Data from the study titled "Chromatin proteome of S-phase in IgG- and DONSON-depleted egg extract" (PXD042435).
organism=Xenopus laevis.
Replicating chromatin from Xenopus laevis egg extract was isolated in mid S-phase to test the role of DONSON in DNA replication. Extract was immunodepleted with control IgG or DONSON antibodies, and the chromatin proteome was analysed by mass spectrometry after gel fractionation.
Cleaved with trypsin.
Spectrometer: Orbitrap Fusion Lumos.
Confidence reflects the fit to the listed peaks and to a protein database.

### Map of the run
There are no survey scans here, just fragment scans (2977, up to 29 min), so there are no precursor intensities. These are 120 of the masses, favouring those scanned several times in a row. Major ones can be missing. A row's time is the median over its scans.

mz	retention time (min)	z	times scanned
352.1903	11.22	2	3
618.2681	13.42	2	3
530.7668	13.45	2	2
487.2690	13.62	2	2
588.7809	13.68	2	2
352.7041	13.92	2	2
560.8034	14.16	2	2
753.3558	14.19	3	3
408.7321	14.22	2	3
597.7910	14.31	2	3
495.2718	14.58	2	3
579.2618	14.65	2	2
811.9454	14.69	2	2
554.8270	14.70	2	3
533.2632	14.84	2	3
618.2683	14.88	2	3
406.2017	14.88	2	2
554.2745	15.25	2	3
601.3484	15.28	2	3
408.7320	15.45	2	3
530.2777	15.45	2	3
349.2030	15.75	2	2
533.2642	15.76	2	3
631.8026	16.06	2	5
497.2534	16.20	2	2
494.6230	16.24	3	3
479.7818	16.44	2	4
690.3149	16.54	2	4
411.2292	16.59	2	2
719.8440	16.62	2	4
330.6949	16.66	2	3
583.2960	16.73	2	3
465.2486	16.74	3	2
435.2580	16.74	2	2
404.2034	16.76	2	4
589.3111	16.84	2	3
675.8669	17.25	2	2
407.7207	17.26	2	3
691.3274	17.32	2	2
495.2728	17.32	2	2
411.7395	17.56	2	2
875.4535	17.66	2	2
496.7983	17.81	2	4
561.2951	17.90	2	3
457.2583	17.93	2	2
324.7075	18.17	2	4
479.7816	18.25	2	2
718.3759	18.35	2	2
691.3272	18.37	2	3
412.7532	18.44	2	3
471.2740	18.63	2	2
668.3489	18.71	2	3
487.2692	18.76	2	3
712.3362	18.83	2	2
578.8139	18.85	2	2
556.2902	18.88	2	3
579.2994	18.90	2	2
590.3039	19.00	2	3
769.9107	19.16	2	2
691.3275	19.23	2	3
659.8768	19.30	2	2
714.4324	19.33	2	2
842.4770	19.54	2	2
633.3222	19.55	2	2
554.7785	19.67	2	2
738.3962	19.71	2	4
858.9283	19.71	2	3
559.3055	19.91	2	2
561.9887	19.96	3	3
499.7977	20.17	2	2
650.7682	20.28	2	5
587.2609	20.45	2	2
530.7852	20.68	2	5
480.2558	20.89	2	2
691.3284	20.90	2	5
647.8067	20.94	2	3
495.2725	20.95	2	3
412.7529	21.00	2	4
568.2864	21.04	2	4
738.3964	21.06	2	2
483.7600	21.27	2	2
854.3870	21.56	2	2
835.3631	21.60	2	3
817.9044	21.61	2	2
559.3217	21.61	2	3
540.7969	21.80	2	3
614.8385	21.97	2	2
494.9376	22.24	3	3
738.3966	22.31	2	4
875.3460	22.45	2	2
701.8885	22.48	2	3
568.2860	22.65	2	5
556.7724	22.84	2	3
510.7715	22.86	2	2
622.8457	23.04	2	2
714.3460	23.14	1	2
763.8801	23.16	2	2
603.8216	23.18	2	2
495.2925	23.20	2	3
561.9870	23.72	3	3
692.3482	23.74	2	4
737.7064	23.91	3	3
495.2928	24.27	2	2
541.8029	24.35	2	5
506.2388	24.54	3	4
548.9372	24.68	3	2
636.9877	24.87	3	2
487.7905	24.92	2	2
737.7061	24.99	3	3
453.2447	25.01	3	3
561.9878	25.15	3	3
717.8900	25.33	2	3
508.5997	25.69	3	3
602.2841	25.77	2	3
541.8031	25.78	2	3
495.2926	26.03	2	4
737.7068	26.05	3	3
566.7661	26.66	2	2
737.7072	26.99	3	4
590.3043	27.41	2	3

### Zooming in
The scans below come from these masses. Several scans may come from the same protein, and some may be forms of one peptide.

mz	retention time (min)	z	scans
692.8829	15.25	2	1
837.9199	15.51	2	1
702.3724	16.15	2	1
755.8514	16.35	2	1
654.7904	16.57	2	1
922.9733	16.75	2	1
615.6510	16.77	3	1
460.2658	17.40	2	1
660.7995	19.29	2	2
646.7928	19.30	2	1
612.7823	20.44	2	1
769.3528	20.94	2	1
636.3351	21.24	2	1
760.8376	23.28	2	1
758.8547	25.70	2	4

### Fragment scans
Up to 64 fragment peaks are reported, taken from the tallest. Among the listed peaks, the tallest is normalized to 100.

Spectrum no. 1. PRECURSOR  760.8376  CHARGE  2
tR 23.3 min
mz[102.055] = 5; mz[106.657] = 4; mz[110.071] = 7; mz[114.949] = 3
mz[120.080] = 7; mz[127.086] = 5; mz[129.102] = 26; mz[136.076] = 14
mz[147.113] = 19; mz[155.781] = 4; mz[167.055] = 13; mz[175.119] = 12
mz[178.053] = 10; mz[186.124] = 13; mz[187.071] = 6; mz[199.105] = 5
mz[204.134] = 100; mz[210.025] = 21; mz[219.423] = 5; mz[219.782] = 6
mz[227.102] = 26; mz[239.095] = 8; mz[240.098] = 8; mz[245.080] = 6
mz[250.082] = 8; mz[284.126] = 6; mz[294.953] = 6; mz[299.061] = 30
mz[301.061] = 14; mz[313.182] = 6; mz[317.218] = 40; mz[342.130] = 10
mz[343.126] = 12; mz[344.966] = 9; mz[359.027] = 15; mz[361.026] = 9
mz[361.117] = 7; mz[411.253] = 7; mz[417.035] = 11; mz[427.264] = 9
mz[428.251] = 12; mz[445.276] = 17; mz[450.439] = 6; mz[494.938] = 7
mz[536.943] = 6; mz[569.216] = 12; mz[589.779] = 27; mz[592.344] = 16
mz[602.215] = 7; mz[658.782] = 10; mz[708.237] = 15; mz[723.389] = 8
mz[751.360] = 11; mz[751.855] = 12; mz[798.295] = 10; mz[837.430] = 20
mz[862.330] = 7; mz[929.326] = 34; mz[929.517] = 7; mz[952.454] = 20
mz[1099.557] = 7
Ions assigned: 102.055 [imm(E)], 120.080 [imm(F)], 129.102 [y1-H2O], 147.113 [y1], 186.124 [y2-H2O], 204.134 [y2], 227.102 [int PE], 284.126 [int GPE], 317.218 [y3], 342.130 [int PED], 343.126 [b4], 361.117 [int DNM], 427.264 [y4-H2O], 428.251 [y4-NH3], 445.276 [y4], 569.216 [b6], 589.779 [y10²⁺], 592.344 [y5], 723.389 [y6], 798.295 [b8], 837.430 [y7], 929.326 [b9], 952.454 [y8]
Ranked matches:
1. (-17.03)-QSSGPEDNMFQIGK, probability 99%

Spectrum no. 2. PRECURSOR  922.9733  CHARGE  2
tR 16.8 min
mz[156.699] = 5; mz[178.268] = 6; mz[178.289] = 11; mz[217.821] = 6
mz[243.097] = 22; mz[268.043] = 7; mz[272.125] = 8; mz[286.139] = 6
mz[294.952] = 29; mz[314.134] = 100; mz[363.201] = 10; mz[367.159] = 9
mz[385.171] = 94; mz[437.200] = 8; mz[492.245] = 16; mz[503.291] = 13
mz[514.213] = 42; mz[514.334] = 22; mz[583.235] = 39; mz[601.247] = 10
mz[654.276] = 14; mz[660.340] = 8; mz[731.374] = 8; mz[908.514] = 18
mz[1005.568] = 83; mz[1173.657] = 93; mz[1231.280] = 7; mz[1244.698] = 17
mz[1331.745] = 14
Ions assigned: 243.097 [b2], 272.125 [int EAA], 286.139 [a3], 314.134 [b3], 363.201 [int PAPP], 367.159 [b4-H2O], 385.171 [b4], 492.245 [int PPPAE], 503.291 [y10²⁺], 514.213 [b5], 514.334 [y5], 583.235 [b6-H2O], 601.247 [b6], 654.276 [b7-H2O], 908.514 [y9], 1005.568 [y10], 1173.657 [y12], 1244.698 [y13], 1331.745 [y14]
Ranked matches:
1. (+42.01)-AEAAESAPAPPPAEPAAKK, probability 99%

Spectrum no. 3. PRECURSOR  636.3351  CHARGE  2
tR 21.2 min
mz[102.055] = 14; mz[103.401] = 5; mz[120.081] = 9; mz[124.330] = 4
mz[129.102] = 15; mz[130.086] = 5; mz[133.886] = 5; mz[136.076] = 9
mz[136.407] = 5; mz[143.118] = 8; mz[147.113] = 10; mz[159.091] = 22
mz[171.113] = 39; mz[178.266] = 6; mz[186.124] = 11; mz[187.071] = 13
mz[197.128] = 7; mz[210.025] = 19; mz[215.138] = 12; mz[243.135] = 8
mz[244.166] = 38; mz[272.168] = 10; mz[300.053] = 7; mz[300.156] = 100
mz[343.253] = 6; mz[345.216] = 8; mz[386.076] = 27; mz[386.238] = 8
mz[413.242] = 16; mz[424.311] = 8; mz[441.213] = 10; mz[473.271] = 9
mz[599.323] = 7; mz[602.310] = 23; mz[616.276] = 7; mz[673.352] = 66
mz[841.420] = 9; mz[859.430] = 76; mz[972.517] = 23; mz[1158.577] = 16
Ions assigned: 102.055 [imm(E)], 129.102 [y1-H2O], 130.086 [y1-NH3], 143.118 [a2], 147.113 [y1], 159.091 [imm(W)], 171.113 [b2], 187.071 [int GE], 215.138 [int EL-CO], 243.135 [int EL], 244.166 [y2], 300.156 [b3], 345.216 [y3], 413.242 [b4], 473.271 [y4], 599.323 [b5], 602.310 [y5], 673.352 [y6], 841.420 [y7-H2O], 859.430 [y7], 972.517 [y8], 1158.577 [y10]
Ranked matches:
1. LGELWAEQTPK, probability 99%

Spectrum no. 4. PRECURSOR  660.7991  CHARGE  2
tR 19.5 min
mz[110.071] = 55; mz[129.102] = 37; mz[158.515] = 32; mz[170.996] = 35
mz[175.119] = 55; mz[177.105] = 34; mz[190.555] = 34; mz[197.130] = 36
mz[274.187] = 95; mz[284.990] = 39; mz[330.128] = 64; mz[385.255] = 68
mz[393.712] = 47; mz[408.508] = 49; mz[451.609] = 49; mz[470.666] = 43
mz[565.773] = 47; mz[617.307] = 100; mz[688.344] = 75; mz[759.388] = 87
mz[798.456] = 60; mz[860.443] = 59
Ions assigned: 175.119 [y1], 274.187 [y2], 330.128 [b3], 617.307 [y5], 688.344 [y6], 759.388 [y7], 860.443 [y8]
Ranked matches:
1. VDDMTAAPMDVR, probability 99%

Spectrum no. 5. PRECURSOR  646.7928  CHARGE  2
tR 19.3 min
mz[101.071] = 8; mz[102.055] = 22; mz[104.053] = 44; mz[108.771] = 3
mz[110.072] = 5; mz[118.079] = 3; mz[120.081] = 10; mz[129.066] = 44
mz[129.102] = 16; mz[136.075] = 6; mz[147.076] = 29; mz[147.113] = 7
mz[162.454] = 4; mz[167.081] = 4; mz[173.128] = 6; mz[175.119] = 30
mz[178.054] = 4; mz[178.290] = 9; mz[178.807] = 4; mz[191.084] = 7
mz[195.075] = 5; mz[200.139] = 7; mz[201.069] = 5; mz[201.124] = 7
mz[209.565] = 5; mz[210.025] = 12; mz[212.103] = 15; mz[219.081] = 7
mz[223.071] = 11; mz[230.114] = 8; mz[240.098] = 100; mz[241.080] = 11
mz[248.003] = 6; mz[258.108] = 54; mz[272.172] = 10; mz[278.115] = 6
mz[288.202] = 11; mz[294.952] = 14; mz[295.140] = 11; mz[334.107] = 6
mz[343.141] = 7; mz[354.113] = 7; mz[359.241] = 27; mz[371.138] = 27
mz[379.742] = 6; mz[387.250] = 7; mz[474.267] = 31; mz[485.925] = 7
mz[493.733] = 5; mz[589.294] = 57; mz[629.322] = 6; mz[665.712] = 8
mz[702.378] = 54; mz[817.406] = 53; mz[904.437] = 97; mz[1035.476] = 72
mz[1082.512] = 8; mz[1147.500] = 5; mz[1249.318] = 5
Ions assigned: 101.071 [imm(Q)], 102.055 [a1], 104.053 [imm(M)], 175.119 [y1], 191.084 [int MS-CO], 201.069 [int MS-H2O], 219.081 [int MS], 230.114 [a2], 240.098 [b2-H2O], 241.080 [b2-NH3], 258.108 [b2], 288.202 [y2], 334.107 [int MSD], 359.241 [y3], 371.138 [b3-H2O], 474.267 [y4], 589.294 [y5], 702.378 [y6], 817.406 [y7], 904.437 [y8], 1035.476 [y9]
Ranked matches:
1. EQMSDIDDAIR, probability 99%

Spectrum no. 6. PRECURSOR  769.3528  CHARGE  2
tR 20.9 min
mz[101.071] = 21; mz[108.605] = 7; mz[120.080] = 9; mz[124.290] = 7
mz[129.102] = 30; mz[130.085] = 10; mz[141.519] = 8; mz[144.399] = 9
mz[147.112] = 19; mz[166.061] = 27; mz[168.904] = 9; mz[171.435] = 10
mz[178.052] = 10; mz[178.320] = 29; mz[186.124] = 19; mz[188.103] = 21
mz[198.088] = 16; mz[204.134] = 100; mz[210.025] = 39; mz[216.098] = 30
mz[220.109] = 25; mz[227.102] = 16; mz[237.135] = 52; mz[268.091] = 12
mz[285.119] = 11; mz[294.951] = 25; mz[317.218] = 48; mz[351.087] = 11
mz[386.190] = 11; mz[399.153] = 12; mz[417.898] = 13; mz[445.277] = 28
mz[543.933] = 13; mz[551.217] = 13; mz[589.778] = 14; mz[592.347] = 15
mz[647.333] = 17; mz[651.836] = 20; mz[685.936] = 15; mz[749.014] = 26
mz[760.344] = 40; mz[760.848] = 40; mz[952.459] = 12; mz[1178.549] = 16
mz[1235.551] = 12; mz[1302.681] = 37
Against scan 1, this peptide measures about 17.03 Da heavier. Recurring here: that scan's y1, y2, y3, y4, y5, y8 and y10²⁺.
Ions assigned: 101.071 [a1], 120.080 [imm(F)], 129.102 [y1-H2O], 130.085 [y1-NH3], 147.112 [y1], 186.124 [y2-H2O], 188.103 [a2], 198.088 [b2-H2O], 204.134 [y2], 216.098 [b2], 227.102 [int PE], 285.119 [b3-H2O], 317.218 [y3], 399.153 [int GPED], 445.277 [y4], 589.778 [y10²⁺], 592.347 [y5], 760.344 [parent-H2O²⁺], 760.848 [parent-H2O²⁺ 13C], 952.459 [y8], 1178.549 [y10]
Ranked matches:
1. QSSGPEDNMFQIGK, probability 99%

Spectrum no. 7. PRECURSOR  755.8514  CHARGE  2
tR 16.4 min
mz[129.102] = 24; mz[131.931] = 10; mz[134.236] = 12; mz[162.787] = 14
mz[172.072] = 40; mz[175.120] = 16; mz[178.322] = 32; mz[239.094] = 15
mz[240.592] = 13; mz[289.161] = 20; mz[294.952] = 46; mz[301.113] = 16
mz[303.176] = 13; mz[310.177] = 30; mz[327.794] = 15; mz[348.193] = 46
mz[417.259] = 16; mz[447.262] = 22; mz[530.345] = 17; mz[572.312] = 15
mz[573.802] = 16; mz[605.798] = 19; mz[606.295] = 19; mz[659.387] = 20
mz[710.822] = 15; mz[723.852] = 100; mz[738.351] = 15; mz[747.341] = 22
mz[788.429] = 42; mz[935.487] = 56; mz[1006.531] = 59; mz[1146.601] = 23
Ions assigned: 172.072 [b2], 175.120 [y1], 289.161 [y2], 301.113 [b3], 417.259 [y3], 530.345 [y4], 573.802 [y10-CH4SO²⁺], 605.798 [y10²⁺], 606.295 [y10²⁺ 13C], 659.387 [y5], 723.852 [parent-CH4SO²⁺], 747.341 [parent-NH3²⁺], 788.429 [y6], 935.487 [y7], 1006.531 [y8]
Ranked matches:
1. GNEGM(+15.99)AFEELKNR, probability 99%

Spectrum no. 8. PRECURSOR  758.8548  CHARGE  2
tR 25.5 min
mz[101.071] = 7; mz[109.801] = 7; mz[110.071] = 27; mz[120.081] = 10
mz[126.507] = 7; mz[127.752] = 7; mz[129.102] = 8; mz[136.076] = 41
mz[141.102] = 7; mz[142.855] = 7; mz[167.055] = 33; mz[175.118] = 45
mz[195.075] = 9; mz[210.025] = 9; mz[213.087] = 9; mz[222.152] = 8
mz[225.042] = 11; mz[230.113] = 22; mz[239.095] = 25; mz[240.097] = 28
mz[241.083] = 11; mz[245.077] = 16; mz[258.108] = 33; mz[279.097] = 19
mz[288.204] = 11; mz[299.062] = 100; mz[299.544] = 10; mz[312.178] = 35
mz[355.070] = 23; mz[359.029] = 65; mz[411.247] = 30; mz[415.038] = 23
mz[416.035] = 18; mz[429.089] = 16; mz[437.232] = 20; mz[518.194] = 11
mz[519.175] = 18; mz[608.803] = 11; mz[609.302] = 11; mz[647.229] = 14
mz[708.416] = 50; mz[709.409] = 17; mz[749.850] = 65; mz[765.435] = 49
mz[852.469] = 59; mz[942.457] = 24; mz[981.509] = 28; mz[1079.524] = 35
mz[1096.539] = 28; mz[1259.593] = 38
Ions assigned: 101.071 [a1], 110.071 [imm(H)], 136.076 [imm(Y)], 175.118 [y1], 230.113 [a2], 240.097 [b2-H2O], 241.083 [b2-NH3], 245.077 [int DE], 258.108 [b2], 279.097 [int YD], 312.178 [y2], 411.247 [y3], 518.194 [b4-H2O], 519.175 [b4-NH3], 647.229 [b5-H2O], 708.416 [y6], 749.850 [parent-H2O²⁺], 765.435 [y7], 852.469 [y8], 981.509 [y9], 1079.524 [y10-NH3], 1096.539 [y10], 1259.593 [y11]
Ranked matches:
1. QEYDESGPSIVHR, probability 99%

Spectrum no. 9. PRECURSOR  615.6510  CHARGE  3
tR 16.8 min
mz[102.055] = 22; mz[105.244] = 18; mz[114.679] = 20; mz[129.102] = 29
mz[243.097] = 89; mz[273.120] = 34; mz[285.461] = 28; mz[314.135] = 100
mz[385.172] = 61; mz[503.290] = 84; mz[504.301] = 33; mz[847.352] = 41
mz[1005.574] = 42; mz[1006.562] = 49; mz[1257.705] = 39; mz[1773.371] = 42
The same neutral mass as scan 2, in a different charge state and at about the same time. Recurring here: scan 2's b2, b3, b4, y10 and y10²⁺.
Ions assigned: 102.055 [imm(E)], 129.102 [y1-H2O], 243.097 [b2], 314.135 [b3], 385.172 [b4], 503.290 [y10²⁺], 1005.574 [y10]
Ranked matches:
1. (+42.01)-AEAAESAPAPPPAEPAAKK, probability 60%

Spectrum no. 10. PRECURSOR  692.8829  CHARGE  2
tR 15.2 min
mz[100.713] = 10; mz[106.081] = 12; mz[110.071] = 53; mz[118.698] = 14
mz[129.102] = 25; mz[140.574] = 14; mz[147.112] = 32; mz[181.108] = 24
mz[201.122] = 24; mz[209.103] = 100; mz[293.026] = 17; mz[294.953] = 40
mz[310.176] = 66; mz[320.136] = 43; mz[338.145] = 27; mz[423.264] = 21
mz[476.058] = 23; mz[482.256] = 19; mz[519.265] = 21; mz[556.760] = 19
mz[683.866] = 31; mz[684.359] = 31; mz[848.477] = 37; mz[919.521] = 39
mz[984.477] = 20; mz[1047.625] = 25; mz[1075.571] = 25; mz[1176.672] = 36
Ions assigned: 110.071 [imm(H)], 129.102 [y1-H2O], 147.112 [y1], 181.108 [a2], 209.103 [b2], 310.176 [y2], 320.136 [b3-H2O], 338.145 [b3], 423.264 [y3], 519.265 [b5-H2O], 683.866 [parent-H2O²⁺], 684.359 [parent-NH3²⁺], 848.477 [y7], 919.521 [y8], 1047.625 [y9], 1075.571 [b10], 1176.672 [y10]
Ranked matches:
1. HAEKAPTNILYK, probability 99%

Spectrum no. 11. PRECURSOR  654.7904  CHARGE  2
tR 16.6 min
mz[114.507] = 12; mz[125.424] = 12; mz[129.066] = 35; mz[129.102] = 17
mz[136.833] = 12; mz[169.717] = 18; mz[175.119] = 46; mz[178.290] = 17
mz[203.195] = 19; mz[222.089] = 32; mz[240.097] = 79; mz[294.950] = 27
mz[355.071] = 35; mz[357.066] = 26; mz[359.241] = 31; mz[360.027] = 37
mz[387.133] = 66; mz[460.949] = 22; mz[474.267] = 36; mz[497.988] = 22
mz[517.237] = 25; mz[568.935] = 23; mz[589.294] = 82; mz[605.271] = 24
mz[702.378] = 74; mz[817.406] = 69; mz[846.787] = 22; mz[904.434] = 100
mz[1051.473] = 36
Against scan 5, the neutral mass is about 16.00 Da heavier. The peaks in common include that scan's y1, y3, y4, y5, y6, y7 and y8. Moved by the same mass: that scan's y9 to 1051.473.
Ions assigned: 175.119 [y1], 240.097 [b2-H2O], 359.241 [y3], 387.133 [b3-H2O], 474.267 [y4], 517.237 [y9-H2O²⁺], 589.294 [y5], 702.378 [y6], 817.406 [y7], 904.434 [y8], 1051.473 [y9]
Ranked matches:
1. EQM(+15.99)SDIDDAIR, probability 99%

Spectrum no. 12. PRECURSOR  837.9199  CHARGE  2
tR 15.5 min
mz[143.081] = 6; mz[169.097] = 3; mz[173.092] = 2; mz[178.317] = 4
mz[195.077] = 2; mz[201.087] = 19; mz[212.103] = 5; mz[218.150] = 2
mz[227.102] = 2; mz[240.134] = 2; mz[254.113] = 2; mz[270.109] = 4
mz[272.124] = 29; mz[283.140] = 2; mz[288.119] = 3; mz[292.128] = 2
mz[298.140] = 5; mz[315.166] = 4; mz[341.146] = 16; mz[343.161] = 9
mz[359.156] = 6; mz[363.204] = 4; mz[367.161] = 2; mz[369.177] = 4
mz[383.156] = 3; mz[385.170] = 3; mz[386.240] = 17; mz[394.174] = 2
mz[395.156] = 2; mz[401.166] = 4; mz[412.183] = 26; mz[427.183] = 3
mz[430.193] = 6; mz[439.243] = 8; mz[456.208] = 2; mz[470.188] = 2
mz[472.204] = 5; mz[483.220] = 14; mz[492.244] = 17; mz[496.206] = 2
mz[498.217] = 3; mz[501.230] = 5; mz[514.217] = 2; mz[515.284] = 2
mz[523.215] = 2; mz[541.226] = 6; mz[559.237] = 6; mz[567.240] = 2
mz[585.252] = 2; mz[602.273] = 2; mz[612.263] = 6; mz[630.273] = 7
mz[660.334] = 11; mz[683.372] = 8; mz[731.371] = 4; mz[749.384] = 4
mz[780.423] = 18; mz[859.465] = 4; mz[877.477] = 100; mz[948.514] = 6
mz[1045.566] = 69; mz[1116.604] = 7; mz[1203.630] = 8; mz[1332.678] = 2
Ions assigned: 143.081 [int AA], 169.097 [int AP], 173.092 [a2], 201.087 [b2], 218.150 [y2], 227.102 [int EP], 240.134 [int APA], 254.113 [b3-H2O], 270.109 [int AES-H2O], 272.124 [b3], 288.119 [int AES], 298.140 [int PAE], 315.166 [a4], 343.161 [b4], 359.156 [int AAES], 363.204 [int PAPP], 369.177 [int AEPA], 385.170 [int ESAP], 386.240 [y4], 401.166 [int EAAE], 439.243 [y9²⁺], 472.204 [b5], 492.244 [int PPPAE], 515.284 [y5], 541.226 [b6-H2O], 559.237 [b6], 612.263 [b7-H2O], 630.273 [b7], 683.372 [y7], 780.423 [y8], 859.465 [y9-H2O], 877.477 [y9], 948.514 [y10], 1045.566 [y11], 1116.604 [y12], 1203.630 [y13], 1332.678 [y14]
Ranked matches:
1. AEAAESAPAPPPAEPAAK, probability 99%

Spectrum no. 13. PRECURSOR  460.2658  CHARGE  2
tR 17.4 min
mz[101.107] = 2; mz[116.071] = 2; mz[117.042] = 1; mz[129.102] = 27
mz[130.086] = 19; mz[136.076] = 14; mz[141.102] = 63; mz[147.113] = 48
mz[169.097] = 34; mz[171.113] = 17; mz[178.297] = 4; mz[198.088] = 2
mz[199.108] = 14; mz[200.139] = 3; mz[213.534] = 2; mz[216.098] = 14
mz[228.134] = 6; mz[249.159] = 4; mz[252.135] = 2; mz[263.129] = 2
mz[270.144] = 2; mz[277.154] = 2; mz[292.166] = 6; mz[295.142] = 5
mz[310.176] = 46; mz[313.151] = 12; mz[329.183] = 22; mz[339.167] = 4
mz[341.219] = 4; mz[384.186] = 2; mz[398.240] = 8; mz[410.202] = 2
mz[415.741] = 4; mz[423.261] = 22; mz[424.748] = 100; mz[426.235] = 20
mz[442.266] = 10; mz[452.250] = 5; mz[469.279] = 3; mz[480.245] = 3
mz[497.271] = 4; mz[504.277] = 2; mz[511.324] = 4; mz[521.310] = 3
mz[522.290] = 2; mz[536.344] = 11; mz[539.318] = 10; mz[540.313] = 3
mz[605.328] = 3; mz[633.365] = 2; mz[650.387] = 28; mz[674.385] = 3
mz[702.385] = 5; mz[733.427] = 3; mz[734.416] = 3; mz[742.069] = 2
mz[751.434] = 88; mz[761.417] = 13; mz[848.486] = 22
Compared with scan 10, the neutral mass is about 465.23 Da lighter. Shared peaks include scan 10's y1, y2, y3 and y7.
Ions assigned: 101.107 [imm(K)], 129.102 [y1-H2O], 130.086 [y1-NH3], 136.076 [imm(Y)], 141.102 [a2], 147.113 [y1], 169.097 [b2], 171.113 [int PT-CO], 198.088 [int TN-H2O], 199.108 [int PT], 200.139 [int NI-CO], 216.098 [int TN], 228.134 [int NI], 249.159 [int LY-CO], 252.135 [b3-H2O], 270.144 [b3], 277.154 [int LY], 292.166 [y2-H2O], 295.142 [int PTN-H2O], 310.176 [y2], 313.151 [int PTN], 329.183 [int TNI], 341.219 [int NIL], 384.186 [b4], 415.741 [y7-H2O²⁺], 423.261 [y3], 424.748 [y7²⁺], 426.235 [int PTNI], 442.266 [int TNIL], 469.279 [a5], 480.245 [b5-NH3], 497.271 [b5], 536.344 [y4], 539.318 [int PTNIL], 633.365 [y5-NH3], 650.387 [y5], 702.385 [int PTNILY], 733.427 [y6-H2O], 751.434 [y6], 848.486 [y7]
Ranked matches:
1. APTNILYK, probability 99%

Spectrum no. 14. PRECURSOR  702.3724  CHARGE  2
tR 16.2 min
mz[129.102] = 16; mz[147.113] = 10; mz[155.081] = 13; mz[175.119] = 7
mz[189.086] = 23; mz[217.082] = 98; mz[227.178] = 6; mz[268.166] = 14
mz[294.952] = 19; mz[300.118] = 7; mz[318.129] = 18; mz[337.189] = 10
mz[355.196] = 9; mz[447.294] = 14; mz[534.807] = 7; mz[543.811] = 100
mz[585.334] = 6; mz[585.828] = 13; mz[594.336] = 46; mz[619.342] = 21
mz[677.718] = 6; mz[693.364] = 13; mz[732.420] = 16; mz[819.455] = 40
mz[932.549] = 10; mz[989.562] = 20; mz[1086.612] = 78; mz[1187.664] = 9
Ions assigned: 129.102 [y1-H2O], 147.113 [y1], 155.081 [int PG], 189.086 [a2], 217.082 [b2], 268.166 [int PGL], 300.118 [b3-H2O], 318.129 [b3], 355.196 [int PGLS], 447.294 [y4], 534.807 [y11-H2O²⁺], 543.811 [y11²⁺], 585.334 [y12-H2O²⁺], 585.828 [y12-NH3²⁺], 594.336 [y12²⁺], 619.342 [y6], 693.364 [parent-H2O²⁺], 732.420 [y7], 819.455 [y8], 932.549 [y9], 989.562 [y10], 1086.612 [y11], 1187.664 [y12]
Ranked matches:
1. SETPGLSIGDTAKK, probability 99%

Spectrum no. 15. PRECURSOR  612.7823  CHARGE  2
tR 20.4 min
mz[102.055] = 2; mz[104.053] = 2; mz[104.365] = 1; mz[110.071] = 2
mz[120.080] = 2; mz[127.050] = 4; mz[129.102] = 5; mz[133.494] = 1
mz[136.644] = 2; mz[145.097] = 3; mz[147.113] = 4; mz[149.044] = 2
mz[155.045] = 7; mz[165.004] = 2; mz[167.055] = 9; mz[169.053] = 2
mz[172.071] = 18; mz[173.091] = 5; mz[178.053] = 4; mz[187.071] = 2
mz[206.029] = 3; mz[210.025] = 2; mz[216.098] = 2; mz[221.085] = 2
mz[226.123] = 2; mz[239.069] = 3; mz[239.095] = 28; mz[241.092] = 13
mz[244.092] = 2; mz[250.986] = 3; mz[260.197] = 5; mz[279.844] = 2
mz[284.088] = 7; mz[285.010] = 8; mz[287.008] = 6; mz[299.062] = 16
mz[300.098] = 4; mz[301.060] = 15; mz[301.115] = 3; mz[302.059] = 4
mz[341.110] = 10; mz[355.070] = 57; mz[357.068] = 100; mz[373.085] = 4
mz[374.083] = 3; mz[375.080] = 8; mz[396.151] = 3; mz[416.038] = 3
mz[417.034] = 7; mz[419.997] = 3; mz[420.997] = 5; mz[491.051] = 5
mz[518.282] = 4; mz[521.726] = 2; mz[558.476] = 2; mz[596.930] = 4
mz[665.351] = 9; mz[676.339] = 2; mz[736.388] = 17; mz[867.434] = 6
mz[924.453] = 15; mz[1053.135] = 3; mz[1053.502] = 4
Ions assigned: 102.055 [imm(E)], 104.053 [imm(M)], 120.080 [imm(F)], 129.102 [y1-H2O], 147.113 [y1], 155.045 [b2-NH3], 172.071 [b2], 260.197 [y2], 284.088 [b3-NH3], 301.115 [b3], 341.110 [b4-NH3], 518.282 [y4], 665.351 [y5], 736.388 [y6], 867.434 [y7], 924.453 [y8], 1053.502 [y9]
Ranked matches:
1. GNEGMAFEELK, probability 99%

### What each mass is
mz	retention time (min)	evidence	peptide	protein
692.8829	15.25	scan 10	HAEKAPTNILYK	rpa2-a (or a close relative)
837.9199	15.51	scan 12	AEAAESAPAPPPAEPAAK	Histone H1A (P06892)
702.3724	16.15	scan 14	SETPGLSIGDTAKK	High mobility group protein B2 (A0A974DX93)
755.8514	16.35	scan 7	GNEGM(+15.99)AFEELKNR	rpa2-a (or a close relative)
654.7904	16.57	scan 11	EQM(+15.99)SDIDDAIR	sub1.S
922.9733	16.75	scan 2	(+42.01)-AEAAESAPAPPPAEPAAKK	Histone H1A (P06892)
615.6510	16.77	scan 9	(+42.01)-AEAAESAPAPPPAEPAAKK (uncertain)	Histone H1A (P06892), if the peptide is right
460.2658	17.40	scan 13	APTNILYK	rpa2-a (or a close relative)
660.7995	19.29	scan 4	VDDMTAAPMDVR	rpa2-a (or a close relative)
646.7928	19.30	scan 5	EQMSDIDDAIR	sub1.S
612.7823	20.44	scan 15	GNEGMAFEELK	rpa2-a (or a close relative)
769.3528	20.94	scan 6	QSSGPEDNMFQIGK	sub1.S
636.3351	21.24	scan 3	LGELWAEQTPK	High mobility group protein B2 (A0A974DX93)
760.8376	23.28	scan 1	(-17.03)-QSSGPEDNMFQIGK	sub1.S
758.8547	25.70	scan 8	QEYDESGPSIVHR	actg1 (or a close relative)

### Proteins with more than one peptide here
- Scans 1, 5, 6 and 11: 2 peptides of Activated RNA polymerase II transcriptional coactivator p15 (sub1.S, A0A1L8HRX1). These scans cover residues 80-93 and 140-150 of its 152 residues.
- Scans 2 and 12: 2 peptides of Histone H1A (P06892). These scans cover residues 2-20 of its 210 residues. Scan 9 may belong here too.
- Scans 3 and 14: 2 peptides of High mobility group protein B2 (XELAEV_18005411mg, A0A974DX93). These scans cover residues 116-140 of its 265 residues.
- Scans 4, 7, 10, 13 and 15: 5 peptides of Replication protein A 32 kDa subunit-A (rpa2-a, Q6IP18). These scans cover residues 85-108 and 227-239 of its 276 residues. Each could also come from a close relative.